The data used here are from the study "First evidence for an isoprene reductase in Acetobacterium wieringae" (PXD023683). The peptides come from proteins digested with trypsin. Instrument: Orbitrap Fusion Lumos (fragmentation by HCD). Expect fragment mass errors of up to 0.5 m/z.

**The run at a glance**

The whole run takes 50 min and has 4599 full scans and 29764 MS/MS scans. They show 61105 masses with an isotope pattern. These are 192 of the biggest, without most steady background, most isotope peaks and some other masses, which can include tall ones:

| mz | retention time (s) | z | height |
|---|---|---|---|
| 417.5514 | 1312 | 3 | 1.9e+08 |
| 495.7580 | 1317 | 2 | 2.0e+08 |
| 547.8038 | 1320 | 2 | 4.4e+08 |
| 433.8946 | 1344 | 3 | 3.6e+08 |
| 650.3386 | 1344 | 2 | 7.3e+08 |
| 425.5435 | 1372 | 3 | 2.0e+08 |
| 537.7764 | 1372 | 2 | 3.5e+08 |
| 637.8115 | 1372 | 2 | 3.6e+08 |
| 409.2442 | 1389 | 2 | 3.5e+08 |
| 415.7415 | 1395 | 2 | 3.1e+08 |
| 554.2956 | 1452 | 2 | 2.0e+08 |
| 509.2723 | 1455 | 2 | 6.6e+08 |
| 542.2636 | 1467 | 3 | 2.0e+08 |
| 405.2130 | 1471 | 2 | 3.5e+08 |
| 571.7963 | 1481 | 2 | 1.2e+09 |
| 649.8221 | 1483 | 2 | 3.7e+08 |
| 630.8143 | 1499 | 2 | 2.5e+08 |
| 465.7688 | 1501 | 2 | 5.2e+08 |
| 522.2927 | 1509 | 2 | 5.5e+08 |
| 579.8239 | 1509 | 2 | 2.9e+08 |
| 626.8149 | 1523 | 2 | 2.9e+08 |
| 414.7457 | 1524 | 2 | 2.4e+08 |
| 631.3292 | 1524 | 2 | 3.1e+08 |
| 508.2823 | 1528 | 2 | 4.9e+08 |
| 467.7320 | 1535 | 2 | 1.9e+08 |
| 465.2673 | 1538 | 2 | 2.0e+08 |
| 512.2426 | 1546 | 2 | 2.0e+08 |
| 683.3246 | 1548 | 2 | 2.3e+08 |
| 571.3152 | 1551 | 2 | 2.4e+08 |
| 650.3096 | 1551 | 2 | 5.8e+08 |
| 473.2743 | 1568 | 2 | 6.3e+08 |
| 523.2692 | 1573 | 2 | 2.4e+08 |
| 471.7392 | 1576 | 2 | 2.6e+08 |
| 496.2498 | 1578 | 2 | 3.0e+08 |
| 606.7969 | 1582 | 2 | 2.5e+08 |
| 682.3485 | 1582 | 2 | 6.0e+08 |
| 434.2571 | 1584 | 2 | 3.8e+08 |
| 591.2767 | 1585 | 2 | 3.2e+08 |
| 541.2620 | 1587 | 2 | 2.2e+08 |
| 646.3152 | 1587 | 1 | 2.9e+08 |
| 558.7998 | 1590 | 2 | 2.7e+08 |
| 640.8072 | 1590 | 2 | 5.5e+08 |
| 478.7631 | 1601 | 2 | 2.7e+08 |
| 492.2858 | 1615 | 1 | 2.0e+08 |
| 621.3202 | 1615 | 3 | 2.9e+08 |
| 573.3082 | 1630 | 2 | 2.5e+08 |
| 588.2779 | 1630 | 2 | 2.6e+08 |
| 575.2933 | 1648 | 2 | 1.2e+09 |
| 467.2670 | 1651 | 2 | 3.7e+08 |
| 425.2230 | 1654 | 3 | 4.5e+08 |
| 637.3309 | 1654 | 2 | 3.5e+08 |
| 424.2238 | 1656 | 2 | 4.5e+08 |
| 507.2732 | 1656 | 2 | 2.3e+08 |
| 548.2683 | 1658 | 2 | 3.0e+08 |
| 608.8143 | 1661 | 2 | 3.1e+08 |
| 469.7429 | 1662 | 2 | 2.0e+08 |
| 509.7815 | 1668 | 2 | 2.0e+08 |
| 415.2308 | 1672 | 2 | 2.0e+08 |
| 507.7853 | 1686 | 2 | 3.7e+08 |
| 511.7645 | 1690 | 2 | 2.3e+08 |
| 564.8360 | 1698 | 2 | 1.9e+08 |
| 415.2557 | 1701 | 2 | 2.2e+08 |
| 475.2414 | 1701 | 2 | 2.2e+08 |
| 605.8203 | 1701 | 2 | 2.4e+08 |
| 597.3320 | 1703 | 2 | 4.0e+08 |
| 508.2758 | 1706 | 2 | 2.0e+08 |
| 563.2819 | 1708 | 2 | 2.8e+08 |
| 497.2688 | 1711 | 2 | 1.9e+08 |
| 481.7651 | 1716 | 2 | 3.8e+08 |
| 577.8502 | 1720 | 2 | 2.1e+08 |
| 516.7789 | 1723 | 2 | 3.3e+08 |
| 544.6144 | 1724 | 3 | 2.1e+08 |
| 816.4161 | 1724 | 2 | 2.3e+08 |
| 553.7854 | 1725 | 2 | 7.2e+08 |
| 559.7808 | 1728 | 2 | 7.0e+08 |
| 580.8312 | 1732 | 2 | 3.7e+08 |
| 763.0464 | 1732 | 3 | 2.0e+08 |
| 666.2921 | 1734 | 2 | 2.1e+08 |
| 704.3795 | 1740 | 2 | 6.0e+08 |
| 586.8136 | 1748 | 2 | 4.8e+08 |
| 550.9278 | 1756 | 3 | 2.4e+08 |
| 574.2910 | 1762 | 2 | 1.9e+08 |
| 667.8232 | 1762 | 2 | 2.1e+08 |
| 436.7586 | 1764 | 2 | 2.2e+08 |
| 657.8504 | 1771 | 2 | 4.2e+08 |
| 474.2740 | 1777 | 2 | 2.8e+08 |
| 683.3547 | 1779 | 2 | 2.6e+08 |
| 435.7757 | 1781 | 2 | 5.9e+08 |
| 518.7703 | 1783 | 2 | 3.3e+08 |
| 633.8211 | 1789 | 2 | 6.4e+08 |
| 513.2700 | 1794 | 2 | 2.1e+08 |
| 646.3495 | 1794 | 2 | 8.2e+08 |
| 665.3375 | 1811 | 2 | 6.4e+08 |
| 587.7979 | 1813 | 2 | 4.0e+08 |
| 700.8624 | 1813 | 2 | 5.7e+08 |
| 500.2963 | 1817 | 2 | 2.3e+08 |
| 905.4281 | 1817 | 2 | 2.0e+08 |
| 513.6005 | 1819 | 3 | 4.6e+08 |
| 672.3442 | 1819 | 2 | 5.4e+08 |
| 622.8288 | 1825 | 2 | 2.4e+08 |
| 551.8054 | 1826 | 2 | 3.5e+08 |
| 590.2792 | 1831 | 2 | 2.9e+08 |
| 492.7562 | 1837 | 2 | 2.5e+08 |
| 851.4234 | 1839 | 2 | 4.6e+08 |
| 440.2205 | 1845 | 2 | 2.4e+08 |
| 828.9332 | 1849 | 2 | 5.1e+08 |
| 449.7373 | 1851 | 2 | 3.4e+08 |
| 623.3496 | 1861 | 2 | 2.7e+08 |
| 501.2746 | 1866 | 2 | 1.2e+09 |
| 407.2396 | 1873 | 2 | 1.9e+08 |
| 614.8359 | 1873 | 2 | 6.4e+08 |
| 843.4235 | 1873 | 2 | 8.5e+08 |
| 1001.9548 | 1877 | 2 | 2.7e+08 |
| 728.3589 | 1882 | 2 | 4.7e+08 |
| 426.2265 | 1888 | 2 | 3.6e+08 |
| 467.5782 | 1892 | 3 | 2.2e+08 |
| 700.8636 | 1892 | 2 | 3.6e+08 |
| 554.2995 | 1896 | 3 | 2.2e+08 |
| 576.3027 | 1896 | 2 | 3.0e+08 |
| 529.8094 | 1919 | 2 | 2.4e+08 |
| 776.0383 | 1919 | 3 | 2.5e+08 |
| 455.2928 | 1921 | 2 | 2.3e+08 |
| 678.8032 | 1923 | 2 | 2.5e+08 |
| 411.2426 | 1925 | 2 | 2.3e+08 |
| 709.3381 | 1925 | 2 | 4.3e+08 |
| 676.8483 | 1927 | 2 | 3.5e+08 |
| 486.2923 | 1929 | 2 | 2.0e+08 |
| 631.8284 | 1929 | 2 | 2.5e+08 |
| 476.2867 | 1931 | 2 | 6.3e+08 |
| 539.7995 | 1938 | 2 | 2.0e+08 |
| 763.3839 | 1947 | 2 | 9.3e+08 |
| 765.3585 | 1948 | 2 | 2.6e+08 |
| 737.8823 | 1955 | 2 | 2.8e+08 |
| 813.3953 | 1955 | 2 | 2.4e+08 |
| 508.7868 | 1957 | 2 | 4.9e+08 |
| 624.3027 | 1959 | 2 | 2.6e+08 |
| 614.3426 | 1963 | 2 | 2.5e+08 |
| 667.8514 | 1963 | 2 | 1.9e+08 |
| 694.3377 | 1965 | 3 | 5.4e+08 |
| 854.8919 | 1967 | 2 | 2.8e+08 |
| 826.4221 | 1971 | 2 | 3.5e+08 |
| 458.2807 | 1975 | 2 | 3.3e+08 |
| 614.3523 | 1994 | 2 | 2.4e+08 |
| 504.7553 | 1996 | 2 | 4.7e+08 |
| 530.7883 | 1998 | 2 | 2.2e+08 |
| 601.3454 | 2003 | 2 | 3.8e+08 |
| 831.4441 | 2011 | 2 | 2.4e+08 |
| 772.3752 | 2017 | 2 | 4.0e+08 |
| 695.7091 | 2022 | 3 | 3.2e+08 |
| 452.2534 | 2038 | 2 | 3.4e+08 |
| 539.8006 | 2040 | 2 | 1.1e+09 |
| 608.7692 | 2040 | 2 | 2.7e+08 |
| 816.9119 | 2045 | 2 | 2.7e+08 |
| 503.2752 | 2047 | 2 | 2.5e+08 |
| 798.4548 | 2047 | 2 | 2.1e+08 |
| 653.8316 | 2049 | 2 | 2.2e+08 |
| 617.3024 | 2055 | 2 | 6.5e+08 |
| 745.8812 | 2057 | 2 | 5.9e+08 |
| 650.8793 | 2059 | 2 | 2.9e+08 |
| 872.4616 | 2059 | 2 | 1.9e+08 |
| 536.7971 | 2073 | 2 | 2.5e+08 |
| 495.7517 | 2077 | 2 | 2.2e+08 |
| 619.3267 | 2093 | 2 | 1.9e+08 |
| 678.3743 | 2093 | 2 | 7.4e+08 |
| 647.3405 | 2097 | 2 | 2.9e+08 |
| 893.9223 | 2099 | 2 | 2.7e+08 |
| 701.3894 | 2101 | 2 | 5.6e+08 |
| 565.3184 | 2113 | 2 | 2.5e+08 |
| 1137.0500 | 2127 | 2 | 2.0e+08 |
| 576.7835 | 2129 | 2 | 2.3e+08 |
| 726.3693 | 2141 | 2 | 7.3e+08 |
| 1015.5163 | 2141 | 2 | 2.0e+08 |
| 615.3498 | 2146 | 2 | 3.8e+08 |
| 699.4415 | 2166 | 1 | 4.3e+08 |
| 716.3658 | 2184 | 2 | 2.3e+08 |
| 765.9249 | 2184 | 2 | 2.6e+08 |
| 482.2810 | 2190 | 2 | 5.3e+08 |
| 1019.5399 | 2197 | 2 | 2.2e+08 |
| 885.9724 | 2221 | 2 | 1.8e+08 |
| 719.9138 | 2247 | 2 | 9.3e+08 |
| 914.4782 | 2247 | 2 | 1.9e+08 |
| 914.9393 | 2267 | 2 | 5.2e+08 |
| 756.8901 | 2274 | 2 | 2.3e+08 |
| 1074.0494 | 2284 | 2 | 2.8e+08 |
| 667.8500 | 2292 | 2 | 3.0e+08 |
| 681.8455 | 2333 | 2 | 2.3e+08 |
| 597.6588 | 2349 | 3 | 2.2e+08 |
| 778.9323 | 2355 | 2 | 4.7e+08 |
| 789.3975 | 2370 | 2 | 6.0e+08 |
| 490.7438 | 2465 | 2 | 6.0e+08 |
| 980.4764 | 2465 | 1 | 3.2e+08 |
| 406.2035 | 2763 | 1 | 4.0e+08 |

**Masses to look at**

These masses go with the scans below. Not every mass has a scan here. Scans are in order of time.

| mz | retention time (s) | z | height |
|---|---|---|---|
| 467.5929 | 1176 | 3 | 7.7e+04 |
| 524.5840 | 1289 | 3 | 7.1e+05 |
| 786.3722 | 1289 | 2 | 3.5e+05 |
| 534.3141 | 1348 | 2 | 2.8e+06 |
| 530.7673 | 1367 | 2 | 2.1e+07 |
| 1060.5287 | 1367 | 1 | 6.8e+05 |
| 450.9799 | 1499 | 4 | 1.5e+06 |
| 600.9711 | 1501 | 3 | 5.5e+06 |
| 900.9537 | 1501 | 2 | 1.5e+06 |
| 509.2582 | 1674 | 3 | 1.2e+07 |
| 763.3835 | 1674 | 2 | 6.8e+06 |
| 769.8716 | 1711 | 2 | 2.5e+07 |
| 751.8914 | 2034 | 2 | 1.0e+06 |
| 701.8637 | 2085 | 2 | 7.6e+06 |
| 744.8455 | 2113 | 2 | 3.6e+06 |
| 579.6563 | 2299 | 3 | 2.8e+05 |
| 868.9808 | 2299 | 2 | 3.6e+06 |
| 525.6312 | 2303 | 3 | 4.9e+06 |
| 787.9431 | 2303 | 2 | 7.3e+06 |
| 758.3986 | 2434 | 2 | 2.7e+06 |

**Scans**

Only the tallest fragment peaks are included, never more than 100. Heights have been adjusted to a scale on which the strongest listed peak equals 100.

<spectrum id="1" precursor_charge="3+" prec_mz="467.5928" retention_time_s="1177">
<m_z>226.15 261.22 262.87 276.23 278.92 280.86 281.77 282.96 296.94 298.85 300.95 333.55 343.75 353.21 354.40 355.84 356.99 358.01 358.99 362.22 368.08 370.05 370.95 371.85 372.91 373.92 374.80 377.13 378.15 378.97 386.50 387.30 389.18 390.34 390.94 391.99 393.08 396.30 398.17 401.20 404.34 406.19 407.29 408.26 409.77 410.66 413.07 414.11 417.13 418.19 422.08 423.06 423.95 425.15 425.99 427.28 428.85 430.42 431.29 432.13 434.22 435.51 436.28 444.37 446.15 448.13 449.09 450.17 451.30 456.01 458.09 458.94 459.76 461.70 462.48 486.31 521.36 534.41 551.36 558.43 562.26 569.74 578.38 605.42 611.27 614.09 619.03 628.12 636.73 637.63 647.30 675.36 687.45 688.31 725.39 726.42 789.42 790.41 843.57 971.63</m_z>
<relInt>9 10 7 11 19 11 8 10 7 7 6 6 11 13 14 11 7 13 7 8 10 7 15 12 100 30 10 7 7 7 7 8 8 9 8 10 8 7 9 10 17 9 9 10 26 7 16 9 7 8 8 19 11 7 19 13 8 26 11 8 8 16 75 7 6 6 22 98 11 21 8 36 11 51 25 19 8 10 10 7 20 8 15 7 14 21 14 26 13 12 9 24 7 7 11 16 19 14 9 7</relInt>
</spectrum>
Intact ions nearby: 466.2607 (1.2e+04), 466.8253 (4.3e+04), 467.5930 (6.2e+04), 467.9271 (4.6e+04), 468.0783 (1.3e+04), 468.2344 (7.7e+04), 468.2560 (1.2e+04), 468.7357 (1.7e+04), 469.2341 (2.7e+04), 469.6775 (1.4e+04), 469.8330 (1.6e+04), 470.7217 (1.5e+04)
Ranked matches:
  KREHYEKPSVK - very high
Fragment ions:
430.42 y4
558.43 y5
687.45 y6
425.99 y7^2
372.91 y9^3
551.36 b4
358.01 b5^2
971.63 b7
486.31 b7^2
578.38 b9^2
396.30 b3-H2O
628.12 b10^2 or y10-H2O^2
461.70 precursor-H2O^3

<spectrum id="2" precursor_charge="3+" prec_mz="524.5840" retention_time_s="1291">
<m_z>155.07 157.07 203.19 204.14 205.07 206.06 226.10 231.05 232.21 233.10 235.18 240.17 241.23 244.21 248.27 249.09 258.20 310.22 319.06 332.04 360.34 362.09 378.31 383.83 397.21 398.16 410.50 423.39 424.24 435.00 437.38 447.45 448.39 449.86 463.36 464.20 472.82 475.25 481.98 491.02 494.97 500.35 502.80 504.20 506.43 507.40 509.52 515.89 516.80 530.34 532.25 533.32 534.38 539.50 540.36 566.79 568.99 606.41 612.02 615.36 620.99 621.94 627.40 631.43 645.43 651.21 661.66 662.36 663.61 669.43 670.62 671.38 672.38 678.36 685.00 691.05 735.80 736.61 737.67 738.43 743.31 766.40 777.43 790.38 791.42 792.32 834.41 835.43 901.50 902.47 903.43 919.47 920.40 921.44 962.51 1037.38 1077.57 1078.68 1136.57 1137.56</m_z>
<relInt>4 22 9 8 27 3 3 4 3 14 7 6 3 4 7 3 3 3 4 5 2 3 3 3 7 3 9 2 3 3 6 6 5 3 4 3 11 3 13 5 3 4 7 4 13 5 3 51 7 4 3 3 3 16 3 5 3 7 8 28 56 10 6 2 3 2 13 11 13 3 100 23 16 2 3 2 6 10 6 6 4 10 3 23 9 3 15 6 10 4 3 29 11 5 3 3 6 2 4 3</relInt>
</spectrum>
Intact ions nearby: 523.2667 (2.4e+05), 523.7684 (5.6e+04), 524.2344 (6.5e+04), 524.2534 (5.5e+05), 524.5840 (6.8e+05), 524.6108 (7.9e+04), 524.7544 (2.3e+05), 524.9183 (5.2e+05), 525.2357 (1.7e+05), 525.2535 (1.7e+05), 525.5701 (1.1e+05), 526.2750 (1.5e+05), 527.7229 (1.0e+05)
Ranked matches:
  TMVYDKGDGASKDGK - very high
Fragment ions:
319.06 y3
662.36 y7
834.41 y9
962.51 y10
481.98 y10^2
1077.57 y11
539.50 y11^2
620.99 y12^2
670.62 y13^2
233.10 b2
738.43 b6
472.82 y10-H2O^2
612.02 y12-H2O^2
205.07 a2
835.43 y9 isotope
1078.68 y11 isotope

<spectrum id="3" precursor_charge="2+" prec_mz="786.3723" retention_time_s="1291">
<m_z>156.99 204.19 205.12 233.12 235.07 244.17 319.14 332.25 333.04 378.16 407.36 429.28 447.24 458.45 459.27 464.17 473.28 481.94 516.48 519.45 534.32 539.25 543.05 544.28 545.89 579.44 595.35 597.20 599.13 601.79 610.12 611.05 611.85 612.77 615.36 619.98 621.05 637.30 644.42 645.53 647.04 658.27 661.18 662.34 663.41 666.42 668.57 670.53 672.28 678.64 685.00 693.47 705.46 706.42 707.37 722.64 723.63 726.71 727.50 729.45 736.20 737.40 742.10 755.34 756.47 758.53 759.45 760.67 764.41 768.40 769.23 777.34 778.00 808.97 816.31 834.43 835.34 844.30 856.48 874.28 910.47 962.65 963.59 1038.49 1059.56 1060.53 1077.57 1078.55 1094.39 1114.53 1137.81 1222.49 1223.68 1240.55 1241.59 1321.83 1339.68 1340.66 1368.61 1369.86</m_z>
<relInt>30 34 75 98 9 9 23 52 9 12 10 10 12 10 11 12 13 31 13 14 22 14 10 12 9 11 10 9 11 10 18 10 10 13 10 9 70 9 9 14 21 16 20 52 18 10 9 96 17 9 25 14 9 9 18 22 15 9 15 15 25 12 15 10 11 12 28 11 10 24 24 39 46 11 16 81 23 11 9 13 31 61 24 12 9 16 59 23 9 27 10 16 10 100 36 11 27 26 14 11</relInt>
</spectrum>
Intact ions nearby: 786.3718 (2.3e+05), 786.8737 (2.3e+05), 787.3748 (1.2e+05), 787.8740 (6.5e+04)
The same neutral mass as scan 2, at another charge and at about the same time. Shared peaks include that scan's y7, y9, y10, y10^2, y11, y11^2, y12^2 and y13^2.
Ranked matches:
  TMVYDKGDGASKDGK - very high
Fragment ions:
204.19 y2
319.14 y3
447.24 y4
534.32 y5
662.34 y7
834.43 y9
962.65 y10
481.94 y10^2
1077.57 y11
539.25 y11^2
1240.55 y12
621.05 y12^2
1339.68 y13
670.53 y13^2
233.12 b2
332.25 b3
910.47 b8
1038.49 b10
1368.61 b13
429.28 y4-H2O
1059.56 y11-H2O
1060.53 y11-NH3
205.12 a2
663.41 y7 isotope
835.34 y9 isotope
963.59 y10 isotope
1078.55 y11 isotope
1241.59 y12 isotope
1340.66 y13 isotope

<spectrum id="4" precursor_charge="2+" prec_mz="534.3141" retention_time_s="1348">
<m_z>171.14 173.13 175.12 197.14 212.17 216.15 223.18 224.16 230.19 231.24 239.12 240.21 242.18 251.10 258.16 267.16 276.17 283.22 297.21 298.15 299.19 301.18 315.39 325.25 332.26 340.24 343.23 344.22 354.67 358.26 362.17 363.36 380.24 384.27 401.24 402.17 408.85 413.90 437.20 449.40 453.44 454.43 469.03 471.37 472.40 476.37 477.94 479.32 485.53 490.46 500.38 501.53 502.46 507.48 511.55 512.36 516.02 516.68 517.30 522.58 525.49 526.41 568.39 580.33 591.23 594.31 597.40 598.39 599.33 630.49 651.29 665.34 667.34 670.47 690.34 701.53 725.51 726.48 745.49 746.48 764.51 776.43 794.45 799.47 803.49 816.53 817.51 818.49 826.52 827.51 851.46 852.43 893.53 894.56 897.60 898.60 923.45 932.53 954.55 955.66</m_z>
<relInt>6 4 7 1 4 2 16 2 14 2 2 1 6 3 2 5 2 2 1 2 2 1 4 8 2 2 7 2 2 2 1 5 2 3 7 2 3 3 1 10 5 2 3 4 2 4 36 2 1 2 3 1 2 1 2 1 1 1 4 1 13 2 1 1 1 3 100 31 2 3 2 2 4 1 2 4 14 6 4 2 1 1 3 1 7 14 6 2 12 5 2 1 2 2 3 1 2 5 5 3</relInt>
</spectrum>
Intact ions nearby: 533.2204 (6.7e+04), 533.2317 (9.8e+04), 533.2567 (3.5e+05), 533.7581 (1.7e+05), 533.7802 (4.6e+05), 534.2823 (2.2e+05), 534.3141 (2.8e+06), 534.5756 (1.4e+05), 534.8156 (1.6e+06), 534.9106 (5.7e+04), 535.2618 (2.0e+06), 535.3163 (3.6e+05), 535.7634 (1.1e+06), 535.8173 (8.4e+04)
Ranked matches:
  IGATKPVPER - very high
Fragment ions:
175.12 y1
401.24 y3
500.38 y4
597.40 y5
299.19 y5^2
725.51 y6
826.52 y7
897.60 y8
449.40 y8^2
954.55 y9
477.94 y9^2
171.14 b2
242.18 b3
343.23 b4
471.37 b5
893.53 b9
384.27 y3-NH3
325.25 b4-H2O
525.49 precursor-H2O^2
402.17 y3 isotope
472.40 b5 isotope
501.53 y4 isotope
598.39 y5 isotope
726.48 y6 isotope
827.51 y7 isotope
894.56 b9 isotope
898.60 y8 isotope
955.66 y9 isotope

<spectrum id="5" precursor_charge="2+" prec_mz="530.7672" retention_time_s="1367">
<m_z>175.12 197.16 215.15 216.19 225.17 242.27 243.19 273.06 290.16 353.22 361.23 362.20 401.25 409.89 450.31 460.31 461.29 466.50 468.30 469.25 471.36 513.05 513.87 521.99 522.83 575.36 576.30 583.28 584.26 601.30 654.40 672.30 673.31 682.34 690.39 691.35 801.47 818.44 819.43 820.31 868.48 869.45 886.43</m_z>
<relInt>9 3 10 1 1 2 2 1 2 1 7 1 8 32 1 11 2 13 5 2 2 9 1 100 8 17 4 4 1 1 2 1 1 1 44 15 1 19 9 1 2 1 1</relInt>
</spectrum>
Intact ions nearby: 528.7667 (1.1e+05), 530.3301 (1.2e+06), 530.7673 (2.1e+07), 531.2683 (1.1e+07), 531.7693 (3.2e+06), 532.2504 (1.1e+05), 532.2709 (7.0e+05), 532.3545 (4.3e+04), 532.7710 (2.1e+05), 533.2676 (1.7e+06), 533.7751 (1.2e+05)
Ranked matches:
  ELKDDVADR - very high
Fragment ions:
175.12 y1
361.23 y3
460.31 y4
575.36 y5
690.39 y6
818.44 y7
409.89 y7^2
466.50 y8^2
468.30 b4-H2O
583.28 b5-H2O
215.15 a2
521.99 precursor-H2O^2
362.20 y3 isotope
461.29 y4 isotope
576.30 y5 isotope
691.35 y6 isotope
819.43 y7 isotope

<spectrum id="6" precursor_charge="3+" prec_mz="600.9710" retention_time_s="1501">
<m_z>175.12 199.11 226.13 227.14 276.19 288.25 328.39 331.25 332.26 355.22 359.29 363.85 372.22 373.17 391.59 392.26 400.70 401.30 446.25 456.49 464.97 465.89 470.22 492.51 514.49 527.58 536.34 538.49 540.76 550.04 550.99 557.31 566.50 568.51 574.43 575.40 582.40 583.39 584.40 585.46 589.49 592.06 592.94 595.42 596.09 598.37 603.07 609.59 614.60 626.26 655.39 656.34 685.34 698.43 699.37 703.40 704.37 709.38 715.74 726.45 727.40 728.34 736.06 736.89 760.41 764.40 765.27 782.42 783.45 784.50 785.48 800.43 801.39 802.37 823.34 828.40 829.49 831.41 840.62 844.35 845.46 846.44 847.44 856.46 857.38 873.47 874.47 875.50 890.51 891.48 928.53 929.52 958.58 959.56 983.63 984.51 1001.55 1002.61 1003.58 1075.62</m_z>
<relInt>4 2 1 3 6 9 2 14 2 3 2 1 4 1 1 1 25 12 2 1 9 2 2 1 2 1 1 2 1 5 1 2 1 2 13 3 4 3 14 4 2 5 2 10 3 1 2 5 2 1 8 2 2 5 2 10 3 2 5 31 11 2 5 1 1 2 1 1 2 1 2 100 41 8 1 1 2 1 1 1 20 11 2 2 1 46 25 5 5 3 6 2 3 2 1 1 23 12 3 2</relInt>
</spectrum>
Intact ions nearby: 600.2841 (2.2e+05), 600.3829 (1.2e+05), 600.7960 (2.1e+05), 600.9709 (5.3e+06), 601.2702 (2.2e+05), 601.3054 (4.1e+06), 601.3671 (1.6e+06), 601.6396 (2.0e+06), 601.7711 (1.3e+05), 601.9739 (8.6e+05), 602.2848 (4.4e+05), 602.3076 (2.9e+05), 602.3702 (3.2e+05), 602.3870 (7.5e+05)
Ranked matches:
  NTRPDAAFKPEQDGVR - very high
Fragment ions:
175.12 y1
331.25 y3
446.25 y4
574.43 y5
703.40 y6
800.43 y7
928.53 y8
464.97 y8^2
609.59 y11^2
372.22 b3
584.40 b5
655.39 b6
726.45 b7
873.47 b8
1001.55 b9
550.04 b10^2
736.06 b13^2
783.45 y7-NH3
199.11 b2-NH3
355.22 b3-NH3
709.38 b7-NH3
856.46 b8-NH3
698.43 a7
845.46 a8
400.70 y7^2 or y11-H2O^3
595.42 precursor-H2O^3
373.17 b3 isotope
575.40 y5 isotope
585.46 b5 isotope
656.34 b6 isotope
704.37 y6 isotope
727.40 b7 isotope
784.50 y7-NH3 isotope
801.39 y7 isotope
857.38 b8-NH3 isotope
874.47 b8 isotope
929.52 y8 isotope
1002.61 b9 isotope

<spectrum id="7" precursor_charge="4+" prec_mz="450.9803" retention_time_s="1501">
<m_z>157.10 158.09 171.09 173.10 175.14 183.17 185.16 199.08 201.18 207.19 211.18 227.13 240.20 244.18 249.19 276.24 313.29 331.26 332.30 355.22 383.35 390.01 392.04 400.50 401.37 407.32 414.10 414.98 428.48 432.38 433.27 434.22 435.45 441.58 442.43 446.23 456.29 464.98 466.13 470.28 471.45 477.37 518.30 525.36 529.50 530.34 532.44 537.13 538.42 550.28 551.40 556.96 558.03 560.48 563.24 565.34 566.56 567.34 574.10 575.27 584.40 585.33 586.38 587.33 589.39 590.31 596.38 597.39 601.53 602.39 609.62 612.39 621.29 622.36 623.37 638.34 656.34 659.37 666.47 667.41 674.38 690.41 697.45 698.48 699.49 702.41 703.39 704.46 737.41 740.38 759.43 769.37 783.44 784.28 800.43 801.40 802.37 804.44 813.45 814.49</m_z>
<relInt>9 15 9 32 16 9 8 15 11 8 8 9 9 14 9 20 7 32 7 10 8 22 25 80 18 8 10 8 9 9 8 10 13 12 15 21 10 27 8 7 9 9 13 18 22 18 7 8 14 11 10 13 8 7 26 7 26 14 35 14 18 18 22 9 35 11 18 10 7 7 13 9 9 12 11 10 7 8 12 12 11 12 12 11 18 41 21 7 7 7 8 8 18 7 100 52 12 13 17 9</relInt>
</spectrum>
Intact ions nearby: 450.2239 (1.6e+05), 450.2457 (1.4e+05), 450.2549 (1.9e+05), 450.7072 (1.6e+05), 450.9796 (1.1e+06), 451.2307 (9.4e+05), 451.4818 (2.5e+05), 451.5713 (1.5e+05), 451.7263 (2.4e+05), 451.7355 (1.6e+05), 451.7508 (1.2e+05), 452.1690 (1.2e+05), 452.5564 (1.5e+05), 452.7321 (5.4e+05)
The same neutral mass as scan 6, in a different charge state and at about the same time. Recurring here: that scan's b5, y1, y3, y4, y6, y7, y8^2 and y11^2.
Ranked matches:
  NTRPDAAFKPEQDGVR - very high
Fragment ions:
175.14 y1
331.26 y3
446.23 y4
703.39 y6
800.43 y7
464.98 y8^2
538.42 y9^2
574.10 y10^2
609.62 y11^2
584.40 b5
158.09 y1-NH3
313.29 y3-H2O
783.44 y7-NH3
199.08 b2-NH3
638.34 b6-NH3
704.46 y6 isotope
784.28 y7-NH3 isotope
801.40 y7 isotope

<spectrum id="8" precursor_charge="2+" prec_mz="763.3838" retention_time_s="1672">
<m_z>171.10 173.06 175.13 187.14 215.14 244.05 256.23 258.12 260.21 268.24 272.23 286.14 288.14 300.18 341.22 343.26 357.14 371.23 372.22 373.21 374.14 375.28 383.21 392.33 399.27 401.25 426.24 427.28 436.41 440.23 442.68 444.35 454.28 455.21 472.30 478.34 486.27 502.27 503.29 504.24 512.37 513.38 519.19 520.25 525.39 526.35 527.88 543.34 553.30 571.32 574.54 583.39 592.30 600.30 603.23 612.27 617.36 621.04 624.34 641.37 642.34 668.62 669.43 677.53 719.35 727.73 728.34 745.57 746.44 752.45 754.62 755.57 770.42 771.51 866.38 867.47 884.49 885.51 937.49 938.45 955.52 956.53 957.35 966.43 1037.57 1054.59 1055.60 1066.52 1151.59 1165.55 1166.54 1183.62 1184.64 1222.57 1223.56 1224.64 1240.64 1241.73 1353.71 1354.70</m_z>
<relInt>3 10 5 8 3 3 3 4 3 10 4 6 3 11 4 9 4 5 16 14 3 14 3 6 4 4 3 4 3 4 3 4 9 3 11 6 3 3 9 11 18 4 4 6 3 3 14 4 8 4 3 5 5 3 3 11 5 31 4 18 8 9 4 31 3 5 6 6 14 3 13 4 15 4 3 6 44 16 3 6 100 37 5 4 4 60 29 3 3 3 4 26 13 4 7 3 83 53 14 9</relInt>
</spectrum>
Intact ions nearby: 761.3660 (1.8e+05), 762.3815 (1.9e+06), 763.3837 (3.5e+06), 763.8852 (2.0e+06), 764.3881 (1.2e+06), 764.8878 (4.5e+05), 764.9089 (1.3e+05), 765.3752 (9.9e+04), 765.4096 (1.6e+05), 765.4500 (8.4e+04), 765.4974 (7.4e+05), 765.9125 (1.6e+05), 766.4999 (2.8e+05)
Ranked matches:
  ATIGEVANEEHSLR - very high
Fragment ions:
175.13 y1
375.28 y3
512.37 y4
641.37 y5
770.42 y6
884.49 y7
955.52 y8
1054.59 y9
527.88 y9^2
1183.62 y10
592.30 y10^2
1240.64 y11
621.04 y11^2
1353.71 y12
677.53 y12^2
173.06 b2
286.14 b3
343.26 b4
472.30 b5
571.32 b6
885.51 b9
1151.59 b11
752.45 y6-H2O
866.38 y7-H2O
937.49 y8-H2O
938.45 y8-NH3
1037.57 y9-NH3
1165.55 y10-H2O
1222.57 y11-H2O
668.62 y12-H2O^2
268.24 b3-H2O
454.28 b5-H2O
553.30 b6-H2O
444.35 a5
543.34 a6
754.62 precursor-H2O^2
455.21 b5-H2O isotope
513.38 y4 isotope
771.51 y6 isotope
956.53 y8 isotope
1055.60 y9 isotope
1184.64 y10 isotope
1241.73 y11 isotope
1354.70 y12 isotope

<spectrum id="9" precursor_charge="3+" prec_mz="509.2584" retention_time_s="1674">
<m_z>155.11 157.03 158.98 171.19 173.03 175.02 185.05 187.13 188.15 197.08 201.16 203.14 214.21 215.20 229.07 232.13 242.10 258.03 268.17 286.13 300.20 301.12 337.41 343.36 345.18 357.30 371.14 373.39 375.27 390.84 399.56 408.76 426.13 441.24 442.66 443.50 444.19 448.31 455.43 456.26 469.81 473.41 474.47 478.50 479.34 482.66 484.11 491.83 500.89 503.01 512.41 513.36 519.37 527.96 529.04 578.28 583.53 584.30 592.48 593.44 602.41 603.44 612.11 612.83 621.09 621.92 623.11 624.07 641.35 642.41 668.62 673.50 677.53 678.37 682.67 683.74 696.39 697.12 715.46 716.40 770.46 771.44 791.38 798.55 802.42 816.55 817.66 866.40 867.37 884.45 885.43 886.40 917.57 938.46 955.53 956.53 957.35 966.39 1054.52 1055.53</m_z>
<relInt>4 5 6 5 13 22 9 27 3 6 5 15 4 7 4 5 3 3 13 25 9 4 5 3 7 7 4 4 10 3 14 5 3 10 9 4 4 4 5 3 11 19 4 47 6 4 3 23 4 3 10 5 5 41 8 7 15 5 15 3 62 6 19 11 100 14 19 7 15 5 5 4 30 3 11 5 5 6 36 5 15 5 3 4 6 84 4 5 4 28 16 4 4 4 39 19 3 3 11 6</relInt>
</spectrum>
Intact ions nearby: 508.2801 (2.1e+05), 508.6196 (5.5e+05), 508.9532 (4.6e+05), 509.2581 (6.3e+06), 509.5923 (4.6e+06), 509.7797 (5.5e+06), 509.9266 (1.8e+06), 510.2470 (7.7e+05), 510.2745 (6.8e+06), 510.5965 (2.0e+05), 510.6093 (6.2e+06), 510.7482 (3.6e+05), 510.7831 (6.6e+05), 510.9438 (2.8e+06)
The same neutral mass as scan 8, in a different charge state and at about the same time. The peaks in common include that scan's y6, y7, y8, y9, y9^2, y10^2, y11^2 and y12^2.
Ranked matches:
  ATIGEVANEEHSLR - very high
Fragment ions:
175.02 y1
375.27 y3
512.41 y4
641.35 y5
770.46 y6
884.45 y7
442.66 y7^2
955.53 y8
478.50 y8^2
1054.52 y9
527.96 y9^2
592.48 y10^2
621.09 y11^2
677.53 y12^2
173.03 b2
286.13 b3
343.36 b4
583.53 y10-H2O^2
155.11 b2-H2O
268.17 b3-H2O
771.44 y6 isotope
956.53 y8 isotope
1055.53 y9 isotope

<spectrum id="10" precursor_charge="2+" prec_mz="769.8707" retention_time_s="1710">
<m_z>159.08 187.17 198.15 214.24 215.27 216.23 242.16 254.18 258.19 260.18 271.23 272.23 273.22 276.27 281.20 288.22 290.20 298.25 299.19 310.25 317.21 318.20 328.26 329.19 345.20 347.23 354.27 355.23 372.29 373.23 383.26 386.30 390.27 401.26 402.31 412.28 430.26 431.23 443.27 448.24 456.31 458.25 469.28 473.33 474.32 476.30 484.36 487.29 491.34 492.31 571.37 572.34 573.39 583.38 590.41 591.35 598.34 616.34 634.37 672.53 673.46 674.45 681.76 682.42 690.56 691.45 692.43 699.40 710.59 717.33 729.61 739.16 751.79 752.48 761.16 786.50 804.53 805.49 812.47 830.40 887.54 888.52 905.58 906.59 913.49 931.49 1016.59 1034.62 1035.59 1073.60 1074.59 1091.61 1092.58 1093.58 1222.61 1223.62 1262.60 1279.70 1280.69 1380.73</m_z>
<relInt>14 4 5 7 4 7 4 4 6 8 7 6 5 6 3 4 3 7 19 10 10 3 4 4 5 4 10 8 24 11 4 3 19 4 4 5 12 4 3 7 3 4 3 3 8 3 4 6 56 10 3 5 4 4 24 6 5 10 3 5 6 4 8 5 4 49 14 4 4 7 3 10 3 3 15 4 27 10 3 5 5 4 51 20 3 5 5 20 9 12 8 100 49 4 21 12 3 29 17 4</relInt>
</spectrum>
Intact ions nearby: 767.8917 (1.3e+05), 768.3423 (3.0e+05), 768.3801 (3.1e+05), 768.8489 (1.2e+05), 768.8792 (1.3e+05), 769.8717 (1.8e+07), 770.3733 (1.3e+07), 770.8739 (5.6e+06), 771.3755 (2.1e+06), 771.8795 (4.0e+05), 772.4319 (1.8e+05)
Ranked matches:
  TGTGMGETLTVTNEK - very high
Fragment ions:
276.27 y2
390.27 y3
491.34 y4
590.41 y5
691.45 y6
804.53 y7
905.58 y8
1034.62 y9
1091.61 y10
1222.61 y11
1279.70 y12
1380.73 y13
159.08 b2
260.18 b3
317.21 b4
448.24 b5
634.37 b7
258.19 y2-H2O
372.29 y3-H2O
473.33 y4-H2O
474.32 y4-NH3
572.34 y5-H2O
673.46 y6-H2O
786.50 y7-H2O
887.54 y8-H2O
1016.59 y9-H2O
1073.60 y10-H2O
242.16 b3-H2O
299.19 b4-H2O
430.26 b5-H2O
487.29 b6-H2O
616.34 b7-H2O
717.33 b8-H2O
830.40 b9-H2O
931.49 b10-H2O
761.16 precursor-H2O^2
431.23 b5-H2O isotope
492.31 y4 isotope
591.35 y5 isotope
692.43 y6 isotope
805.49 y7 isotope
906.59 y8 isotope
1035.59 y9 isotope
1092.58 y10 isotope
1223.62 y11 isotope
1280.69 y12 isotope

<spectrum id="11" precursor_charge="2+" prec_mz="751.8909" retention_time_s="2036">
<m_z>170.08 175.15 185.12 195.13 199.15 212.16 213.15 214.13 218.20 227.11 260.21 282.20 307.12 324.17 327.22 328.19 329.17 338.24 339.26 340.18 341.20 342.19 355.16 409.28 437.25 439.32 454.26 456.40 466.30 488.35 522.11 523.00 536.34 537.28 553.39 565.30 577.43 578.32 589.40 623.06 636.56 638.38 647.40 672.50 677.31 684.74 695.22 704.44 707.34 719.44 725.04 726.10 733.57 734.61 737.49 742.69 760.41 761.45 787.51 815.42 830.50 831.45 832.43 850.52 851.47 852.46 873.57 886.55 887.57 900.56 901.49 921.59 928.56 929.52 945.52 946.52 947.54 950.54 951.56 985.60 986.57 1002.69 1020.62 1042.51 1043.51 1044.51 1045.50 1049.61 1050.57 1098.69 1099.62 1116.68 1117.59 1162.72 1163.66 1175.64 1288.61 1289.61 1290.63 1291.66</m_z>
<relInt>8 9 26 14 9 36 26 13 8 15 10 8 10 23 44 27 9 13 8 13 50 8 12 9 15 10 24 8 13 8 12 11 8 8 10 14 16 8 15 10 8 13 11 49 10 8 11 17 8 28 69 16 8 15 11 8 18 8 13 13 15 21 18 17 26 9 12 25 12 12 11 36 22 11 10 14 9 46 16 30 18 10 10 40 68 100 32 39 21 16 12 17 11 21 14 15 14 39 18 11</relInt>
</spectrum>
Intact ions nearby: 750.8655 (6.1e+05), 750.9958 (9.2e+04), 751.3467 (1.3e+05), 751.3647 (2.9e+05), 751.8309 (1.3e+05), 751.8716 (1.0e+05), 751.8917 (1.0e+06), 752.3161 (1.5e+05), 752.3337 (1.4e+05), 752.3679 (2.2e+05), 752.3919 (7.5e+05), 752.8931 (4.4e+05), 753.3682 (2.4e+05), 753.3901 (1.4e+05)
Ranked matches:
  NPEIVVM[+15.9949]DTDIIK - very high
Fragment ions:
260.21 y2
488.35 y4
589.40 y5
704.44 y6
851.47 y7
950.54 y8
1049.61 y9
1162.72 y10
212.16 b2
341.20 b3
454.26 b4
553.39 b5
195.13 b2-NH3
324.17 b3-NH3
437.25 b4-NH3
536.34 b5-NH3
852.46 y7 isotope
951.56 y8 isotope
1050.57 y9 isotope
1163.66 y10 isotope

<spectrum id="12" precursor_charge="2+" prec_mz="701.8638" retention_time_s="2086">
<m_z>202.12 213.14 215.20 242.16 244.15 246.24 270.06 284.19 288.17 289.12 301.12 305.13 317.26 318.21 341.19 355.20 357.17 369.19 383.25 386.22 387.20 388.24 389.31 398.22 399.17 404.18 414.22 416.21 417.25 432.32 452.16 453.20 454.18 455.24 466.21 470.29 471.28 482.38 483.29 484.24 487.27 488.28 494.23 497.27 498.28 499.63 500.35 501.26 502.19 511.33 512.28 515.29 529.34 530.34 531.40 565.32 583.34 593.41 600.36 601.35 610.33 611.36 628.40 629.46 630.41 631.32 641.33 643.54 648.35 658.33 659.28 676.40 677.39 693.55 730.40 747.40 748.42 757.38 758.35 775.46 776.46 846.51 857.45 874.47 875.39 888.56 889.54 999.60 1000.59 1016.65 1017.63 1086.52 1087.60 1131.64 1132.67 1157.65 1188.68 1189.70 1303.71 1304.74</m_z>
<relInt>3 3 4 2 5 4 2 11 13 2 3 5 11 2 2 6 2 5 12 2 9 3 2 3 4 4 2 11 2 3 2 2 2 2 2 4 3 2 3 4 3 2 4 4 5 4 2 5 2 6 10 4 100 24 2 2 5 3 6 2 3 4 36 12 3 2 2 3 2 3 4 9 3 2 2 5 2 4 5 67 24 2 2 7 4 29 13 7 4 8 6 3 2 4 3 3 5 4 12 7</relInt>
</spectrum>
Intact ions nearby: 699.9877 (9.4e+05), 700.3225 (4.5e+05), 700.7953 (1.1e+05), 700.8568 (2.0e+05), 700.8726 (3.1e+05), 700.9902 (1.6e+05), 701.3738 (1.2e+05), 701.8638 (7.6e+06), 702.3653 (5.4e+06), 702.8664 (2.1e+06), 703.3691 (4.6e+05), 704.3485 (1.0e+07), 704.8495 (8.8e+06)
Ranked matches:
  VN[+0.9840]GDQLFVPDAVK - very high
Fragment ions:
246.24 y2
317.26 y3
432.32 y4
529.34 y5
628.40 y6
775.46 y7
888.56 y8
1016.65 y9
1131.64 y10
1188.68 y11
1303.71 y12
215.20 b2
387.20 b4
515.29 b5
874.47 b8
1086.52 b10
1157.65 b11
511.33 y5-H2O
512.28 y5-NH3
999.60 y9-NH3
369.19 b4-H2O
497.27 b5-H2O
498.28 b5-NH3
758.35 b7-NH3
857.45 b8-NH3
244.15 a3
487.27 a5
600.36 a6
747.40 a7
846.51 a8
530.34 y5 isotope
629.46 y6 isotope
776.46 y7 isotope
875.39 b8 isotope
889.54 y8 isotope
1000.59 y9-NH3 isotope
1017.63 y9 isotope
1132.67 y10 isotope
1189.70 y11 isotope
1304.74 y12 isotope

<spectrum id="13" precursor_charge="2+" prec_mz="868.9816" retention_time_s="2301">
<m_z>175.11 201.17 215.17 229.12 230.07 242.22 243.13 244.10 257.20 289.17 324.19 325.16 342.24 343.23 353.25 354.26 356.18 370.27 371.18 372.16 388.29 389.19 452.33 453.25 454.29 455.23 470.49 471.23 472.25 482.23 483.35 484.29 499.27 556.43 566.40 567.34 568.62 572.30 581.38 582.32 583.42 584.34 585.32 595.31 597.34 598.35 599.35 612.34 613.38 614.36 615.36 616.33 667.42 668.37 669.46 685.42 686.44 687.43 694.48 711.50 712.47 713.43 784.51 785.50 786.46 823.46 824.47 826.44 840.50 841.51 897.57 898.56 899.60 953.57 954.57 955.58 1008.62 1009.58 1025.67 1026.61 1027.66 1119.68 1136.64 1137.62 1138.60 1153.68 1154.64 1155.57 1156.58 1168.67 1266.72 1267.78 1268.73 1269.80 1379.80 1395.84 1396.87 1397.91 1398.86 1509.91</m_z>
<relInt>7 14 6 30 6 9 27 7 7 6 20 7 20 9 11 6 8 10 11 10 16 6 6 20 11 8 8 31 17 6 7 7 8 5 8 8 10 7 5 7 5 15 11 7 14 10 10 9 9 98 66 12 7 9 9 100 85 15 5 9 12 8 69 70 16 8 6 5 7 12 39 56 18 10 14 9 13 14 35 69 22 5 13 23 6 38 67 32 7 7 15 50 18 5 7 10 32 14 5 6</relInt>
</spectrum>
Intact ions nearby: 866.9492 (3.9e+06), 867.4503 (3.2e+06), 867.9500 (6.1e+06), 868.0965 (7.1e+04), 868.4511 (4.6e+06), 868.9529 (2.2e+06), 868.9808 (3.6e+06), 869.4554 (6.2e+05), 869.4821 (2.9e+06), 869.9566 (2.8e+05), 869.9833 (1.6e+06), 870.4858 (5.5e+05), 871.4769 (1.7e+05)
Ranked matches:
  EVIELQQLVAPEVNR - very high
Fragment ions:
175.11 y1
289.17 y2
388.29 y3
614.36 y5
685.42 y6
784.51 y7
897.57 y8
1025.67 y9
1153.68 y10
1266.72 y11
1395.84 y12
229.12 b2
342.24 b3
471.23 b4
584.34 b5
712.47 b6
840.50 b7
953.57 b8
370.27 y3-H2O
371.18 y3-NH3
499.27 y4-H2O
597.34 y5-NH3
667.42 y6-H2O
668.37 y6-NH3
1008.62 y9-NH3
1136.64 y10-NH3
324.19 b3-H2O
453.25 b4-H2O
566.40 b5-H2O
694.48 b6-H2O
823.46 b7-NH3
201.17 a2
556.43 a5
389.19 y3 isotope

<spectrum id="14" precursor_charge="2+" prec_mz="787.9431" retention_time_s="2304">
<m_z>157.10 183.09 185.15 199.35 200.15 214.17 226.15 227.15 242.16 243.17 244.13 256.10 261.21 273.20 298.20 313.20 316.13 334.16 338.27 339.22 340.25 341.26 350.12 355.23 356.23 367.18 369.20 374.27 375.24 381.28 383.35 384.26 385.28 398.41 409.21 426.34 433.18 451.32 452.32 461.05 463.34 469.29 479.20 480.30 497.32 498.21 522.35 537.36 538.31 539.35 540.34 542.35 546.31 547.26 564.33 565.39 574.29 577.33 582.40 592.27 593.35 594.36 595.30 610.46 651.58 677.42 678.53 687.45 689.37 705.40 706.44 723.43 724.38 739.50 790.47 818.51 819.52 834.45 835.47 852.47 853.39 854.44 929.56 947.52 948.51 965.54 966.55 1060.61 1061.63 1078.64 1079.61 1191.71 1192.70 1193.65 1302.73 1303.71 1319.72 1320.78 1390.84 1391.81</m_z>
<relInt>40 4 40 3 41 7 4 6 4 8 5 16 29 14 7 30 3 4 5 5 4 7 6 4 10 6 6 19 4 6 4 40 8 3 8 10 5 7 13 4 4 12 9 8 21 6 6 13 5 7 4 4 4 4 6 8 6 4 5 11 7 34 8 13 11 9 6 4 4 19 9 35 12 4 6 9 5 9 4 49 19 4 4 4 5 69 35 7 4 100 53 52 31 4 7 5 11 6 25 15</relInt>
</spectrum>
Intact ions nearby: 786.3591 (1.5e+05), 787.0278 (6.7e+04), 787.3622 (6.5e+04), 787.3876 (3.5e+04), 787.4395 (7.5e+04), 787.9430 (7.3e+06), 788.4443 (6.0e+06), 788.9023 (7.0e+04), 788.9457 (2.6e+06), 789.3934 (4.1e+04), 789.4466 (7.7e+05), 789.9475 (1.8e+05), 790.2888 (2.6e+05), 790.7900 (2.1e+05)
Ranked matches:
  AIAQILLEEGYINK - very high
Fragment ions:
261.21 y2
374.27 y3
537.36 y4
594.36 y5
723.43 y6
852.47 y7
965.54 y8
1078.64 y9
1191.71 y10
1319.72 y11
1390.84 y12
185.15 b2
256.10 b3
384.26 b4
497.32 b5
610.46 b6
243.17 y2-H2O
577.33 y5-NH3
705.40 y6-H2O
947.52 y8-H2O
948.51 y8-NH3
1060.61 y9-H2O
1302.73 y11-NH3
651.58 y11-H2O^2
367.18 b4-NH3
479.20 b5-H2O
157.10 a2
469.29 a5
582.40 a6
356.23 a4 or y3-H2O
834.45 y7-H2O or b8-H2O
375.24 y3 isotope
385.28 b4 isotope
498.21 b5 isotope
538.31 y4 isotope
595.30 y5 isotope
724.38 y6 isotope
853.39 y7 isotope
966.55 y8 isotope
1079.61 y9 isotope
1192.70 y10 isotope
1303.71 y11-NH3 isotope
1320.78 y11 isotope
1391.81 y12 isotope

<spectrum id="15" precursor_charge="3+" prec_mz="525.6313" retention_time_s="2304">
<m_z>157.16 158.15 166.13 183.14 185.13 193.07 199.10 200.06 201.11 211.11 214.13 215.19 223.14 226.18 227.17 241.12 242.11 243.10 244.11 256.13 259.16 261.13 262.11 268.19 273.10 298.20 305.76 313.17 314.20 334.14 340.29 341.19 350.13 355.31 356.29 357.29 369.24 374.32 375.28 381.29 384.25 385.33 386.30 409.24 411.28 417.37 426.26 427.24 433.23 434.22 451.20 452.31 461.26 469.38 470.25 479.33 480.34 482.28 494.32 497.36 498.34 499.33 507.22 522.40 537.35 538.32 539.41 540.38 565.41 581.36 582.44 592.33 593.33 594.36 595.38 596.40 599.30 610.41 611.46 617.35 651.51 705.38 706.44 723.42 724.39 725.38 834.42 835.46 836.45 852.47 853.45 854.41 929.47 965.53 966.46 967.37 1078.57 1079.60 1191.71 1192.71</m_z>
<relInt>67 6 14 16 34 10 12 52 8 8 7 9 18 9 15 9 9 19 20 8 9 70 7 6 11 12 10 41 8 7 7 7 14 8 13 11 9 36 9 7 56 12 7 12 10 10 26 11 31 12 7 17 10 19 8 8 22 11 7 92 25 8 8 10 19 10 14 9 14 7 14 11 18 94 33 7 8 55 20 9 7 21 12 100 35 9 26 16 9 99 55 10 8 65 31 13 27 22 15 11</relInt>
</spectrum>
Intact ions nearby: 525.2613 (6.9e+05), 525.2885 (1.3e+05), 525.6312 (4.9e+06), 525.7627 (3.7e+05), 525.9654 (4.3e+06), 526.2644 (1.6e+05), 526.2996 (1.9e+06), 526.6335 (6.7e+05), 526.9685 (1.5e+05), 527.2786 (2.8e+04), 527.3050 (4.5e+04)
Same neutral mass as scan 14, at another charge and at about the same time. Recurring here: scan 14's y3, y4, y5, y6, y7, y8, y9 and y10.
Ranked matches:
  AIAQILLEEGYINK - very high
Fragment ions:
261.13 y2
374.32 y3
537.35 y4
594.36 y5
723.42 y6
852.47 y7
965.53 y8
1078.57 y9
1191.71 y10
185.13 b2
256.13 b3
384.25 b4
497.36 b5
610.41 b6
244.11 y2-NH3
705.38 y6-H2O
651.51 y11-H2O^2
479.33 b5-H2O
480.34 b5-NH3
482.28 b9-H2O^2
157.16 a2
469.38 a5
582.44 a6
356.29 y3-H2O or a4
592.33 b11-H2O^2 or b6-H2O
375.28 y3 isotope
385.33 b4 isotope
498.34 b5 isotope
595.38 y5 isotope
611.46 b6 isotope
706.44 y6-H2O isotope
724.39 y6 isotope
853.45 y7 isotope
966.46 y8 isotope
1079.60 y9 isotope
1192.71 y10 isotope

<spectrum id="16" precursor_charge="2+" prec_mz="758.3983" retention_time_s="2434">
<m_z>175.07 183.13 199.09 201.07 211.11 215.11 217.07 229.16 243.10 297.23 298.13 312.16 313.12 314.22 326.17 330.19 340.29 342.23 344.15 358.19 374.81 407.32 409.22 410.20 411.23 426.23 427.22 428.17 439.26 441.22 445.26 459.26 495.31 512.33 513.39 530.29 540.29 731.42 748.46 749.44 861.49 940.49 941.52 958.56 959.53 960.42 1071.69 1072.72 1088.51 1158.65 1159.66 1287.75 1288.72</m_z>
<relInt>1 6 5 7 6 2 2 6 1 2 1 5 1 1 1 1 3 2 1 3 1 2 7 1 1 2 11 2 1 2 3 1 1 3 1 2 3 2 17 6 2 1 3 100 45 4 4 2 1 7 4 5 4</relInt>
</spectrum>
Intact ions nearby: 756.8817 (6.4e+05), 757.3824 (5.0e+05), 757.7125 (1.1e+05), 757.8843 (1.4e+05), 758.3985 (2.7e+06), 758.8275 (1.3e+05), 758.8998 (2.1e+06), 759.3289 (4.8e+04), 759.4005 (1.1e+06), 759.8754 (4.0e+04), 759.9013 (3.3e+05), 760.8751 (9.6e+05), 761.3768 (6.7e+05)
Ranked matches:
  EVESLPIPMIMTR - very high
Fragment ions:
748.46 y6
861.49 y7
958.56 y8
1071.69 y9
1158.65 y10
1287.75 y11
229.16 b2
358.19 b3
445.26 b4
731.42 y6-NH3
941.52 y8-NH3
211.11 b2-H2O
340.29 b3-H2O
427.22 b4-H2O
540.29 b5-H2O
201.07 a2
428.17 b4-H2O isotope
959.53 y8 isotope
1072.72 y9 isotope
1159.66 y10 isotope
1288.72 y11 isotope

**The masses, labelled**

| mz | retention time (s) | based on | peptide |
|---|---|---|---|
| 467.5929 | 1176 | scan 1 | KREHYEKPSVK |
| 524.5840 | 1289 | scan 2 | TMVYDKGDGASKDGK |
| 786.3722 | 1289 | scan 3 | TMVYDKGDGASKDGK |
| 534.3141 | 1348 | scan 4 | IGATKPVPER |
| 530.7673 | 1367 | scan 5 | ELKDDVADR |
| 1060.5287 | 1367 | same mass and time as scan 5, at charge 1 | ELKDDVADR |
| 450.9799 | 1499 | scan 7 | NTRPDAAFKPEQDGVR |
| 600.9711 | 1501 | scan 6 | NTRPDAAFKPEQDGVR |
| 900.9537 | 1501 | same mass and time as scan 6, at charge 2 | NTRPDAAFKPEQDGVR |
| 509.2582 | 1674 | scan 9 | ATIGEVANEEHSLR |
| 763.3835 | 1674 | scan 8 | ATIGEVANEEHSLR |
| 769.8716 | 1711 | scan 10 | TGTGMGETLTVTNEK |
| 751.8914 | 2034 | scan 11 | NPEIVVM[+15.9949]DTDIIK |
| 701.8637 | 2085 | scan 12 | VN[+0.9840]GDQLFVPDAVK |
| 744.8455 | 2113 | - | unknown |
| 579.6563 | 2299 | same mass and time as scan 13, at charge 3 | EVIELQQLVAPEVNR |
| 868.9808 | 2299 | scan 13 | EVIELQQLVAPEVNR |
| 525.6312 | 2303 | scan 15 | AIAQILLEEGYINK |
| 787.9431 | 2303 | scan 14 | AIAQILLEEGYINK |
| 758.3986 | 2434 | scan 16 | EVESLPIPMIMTR |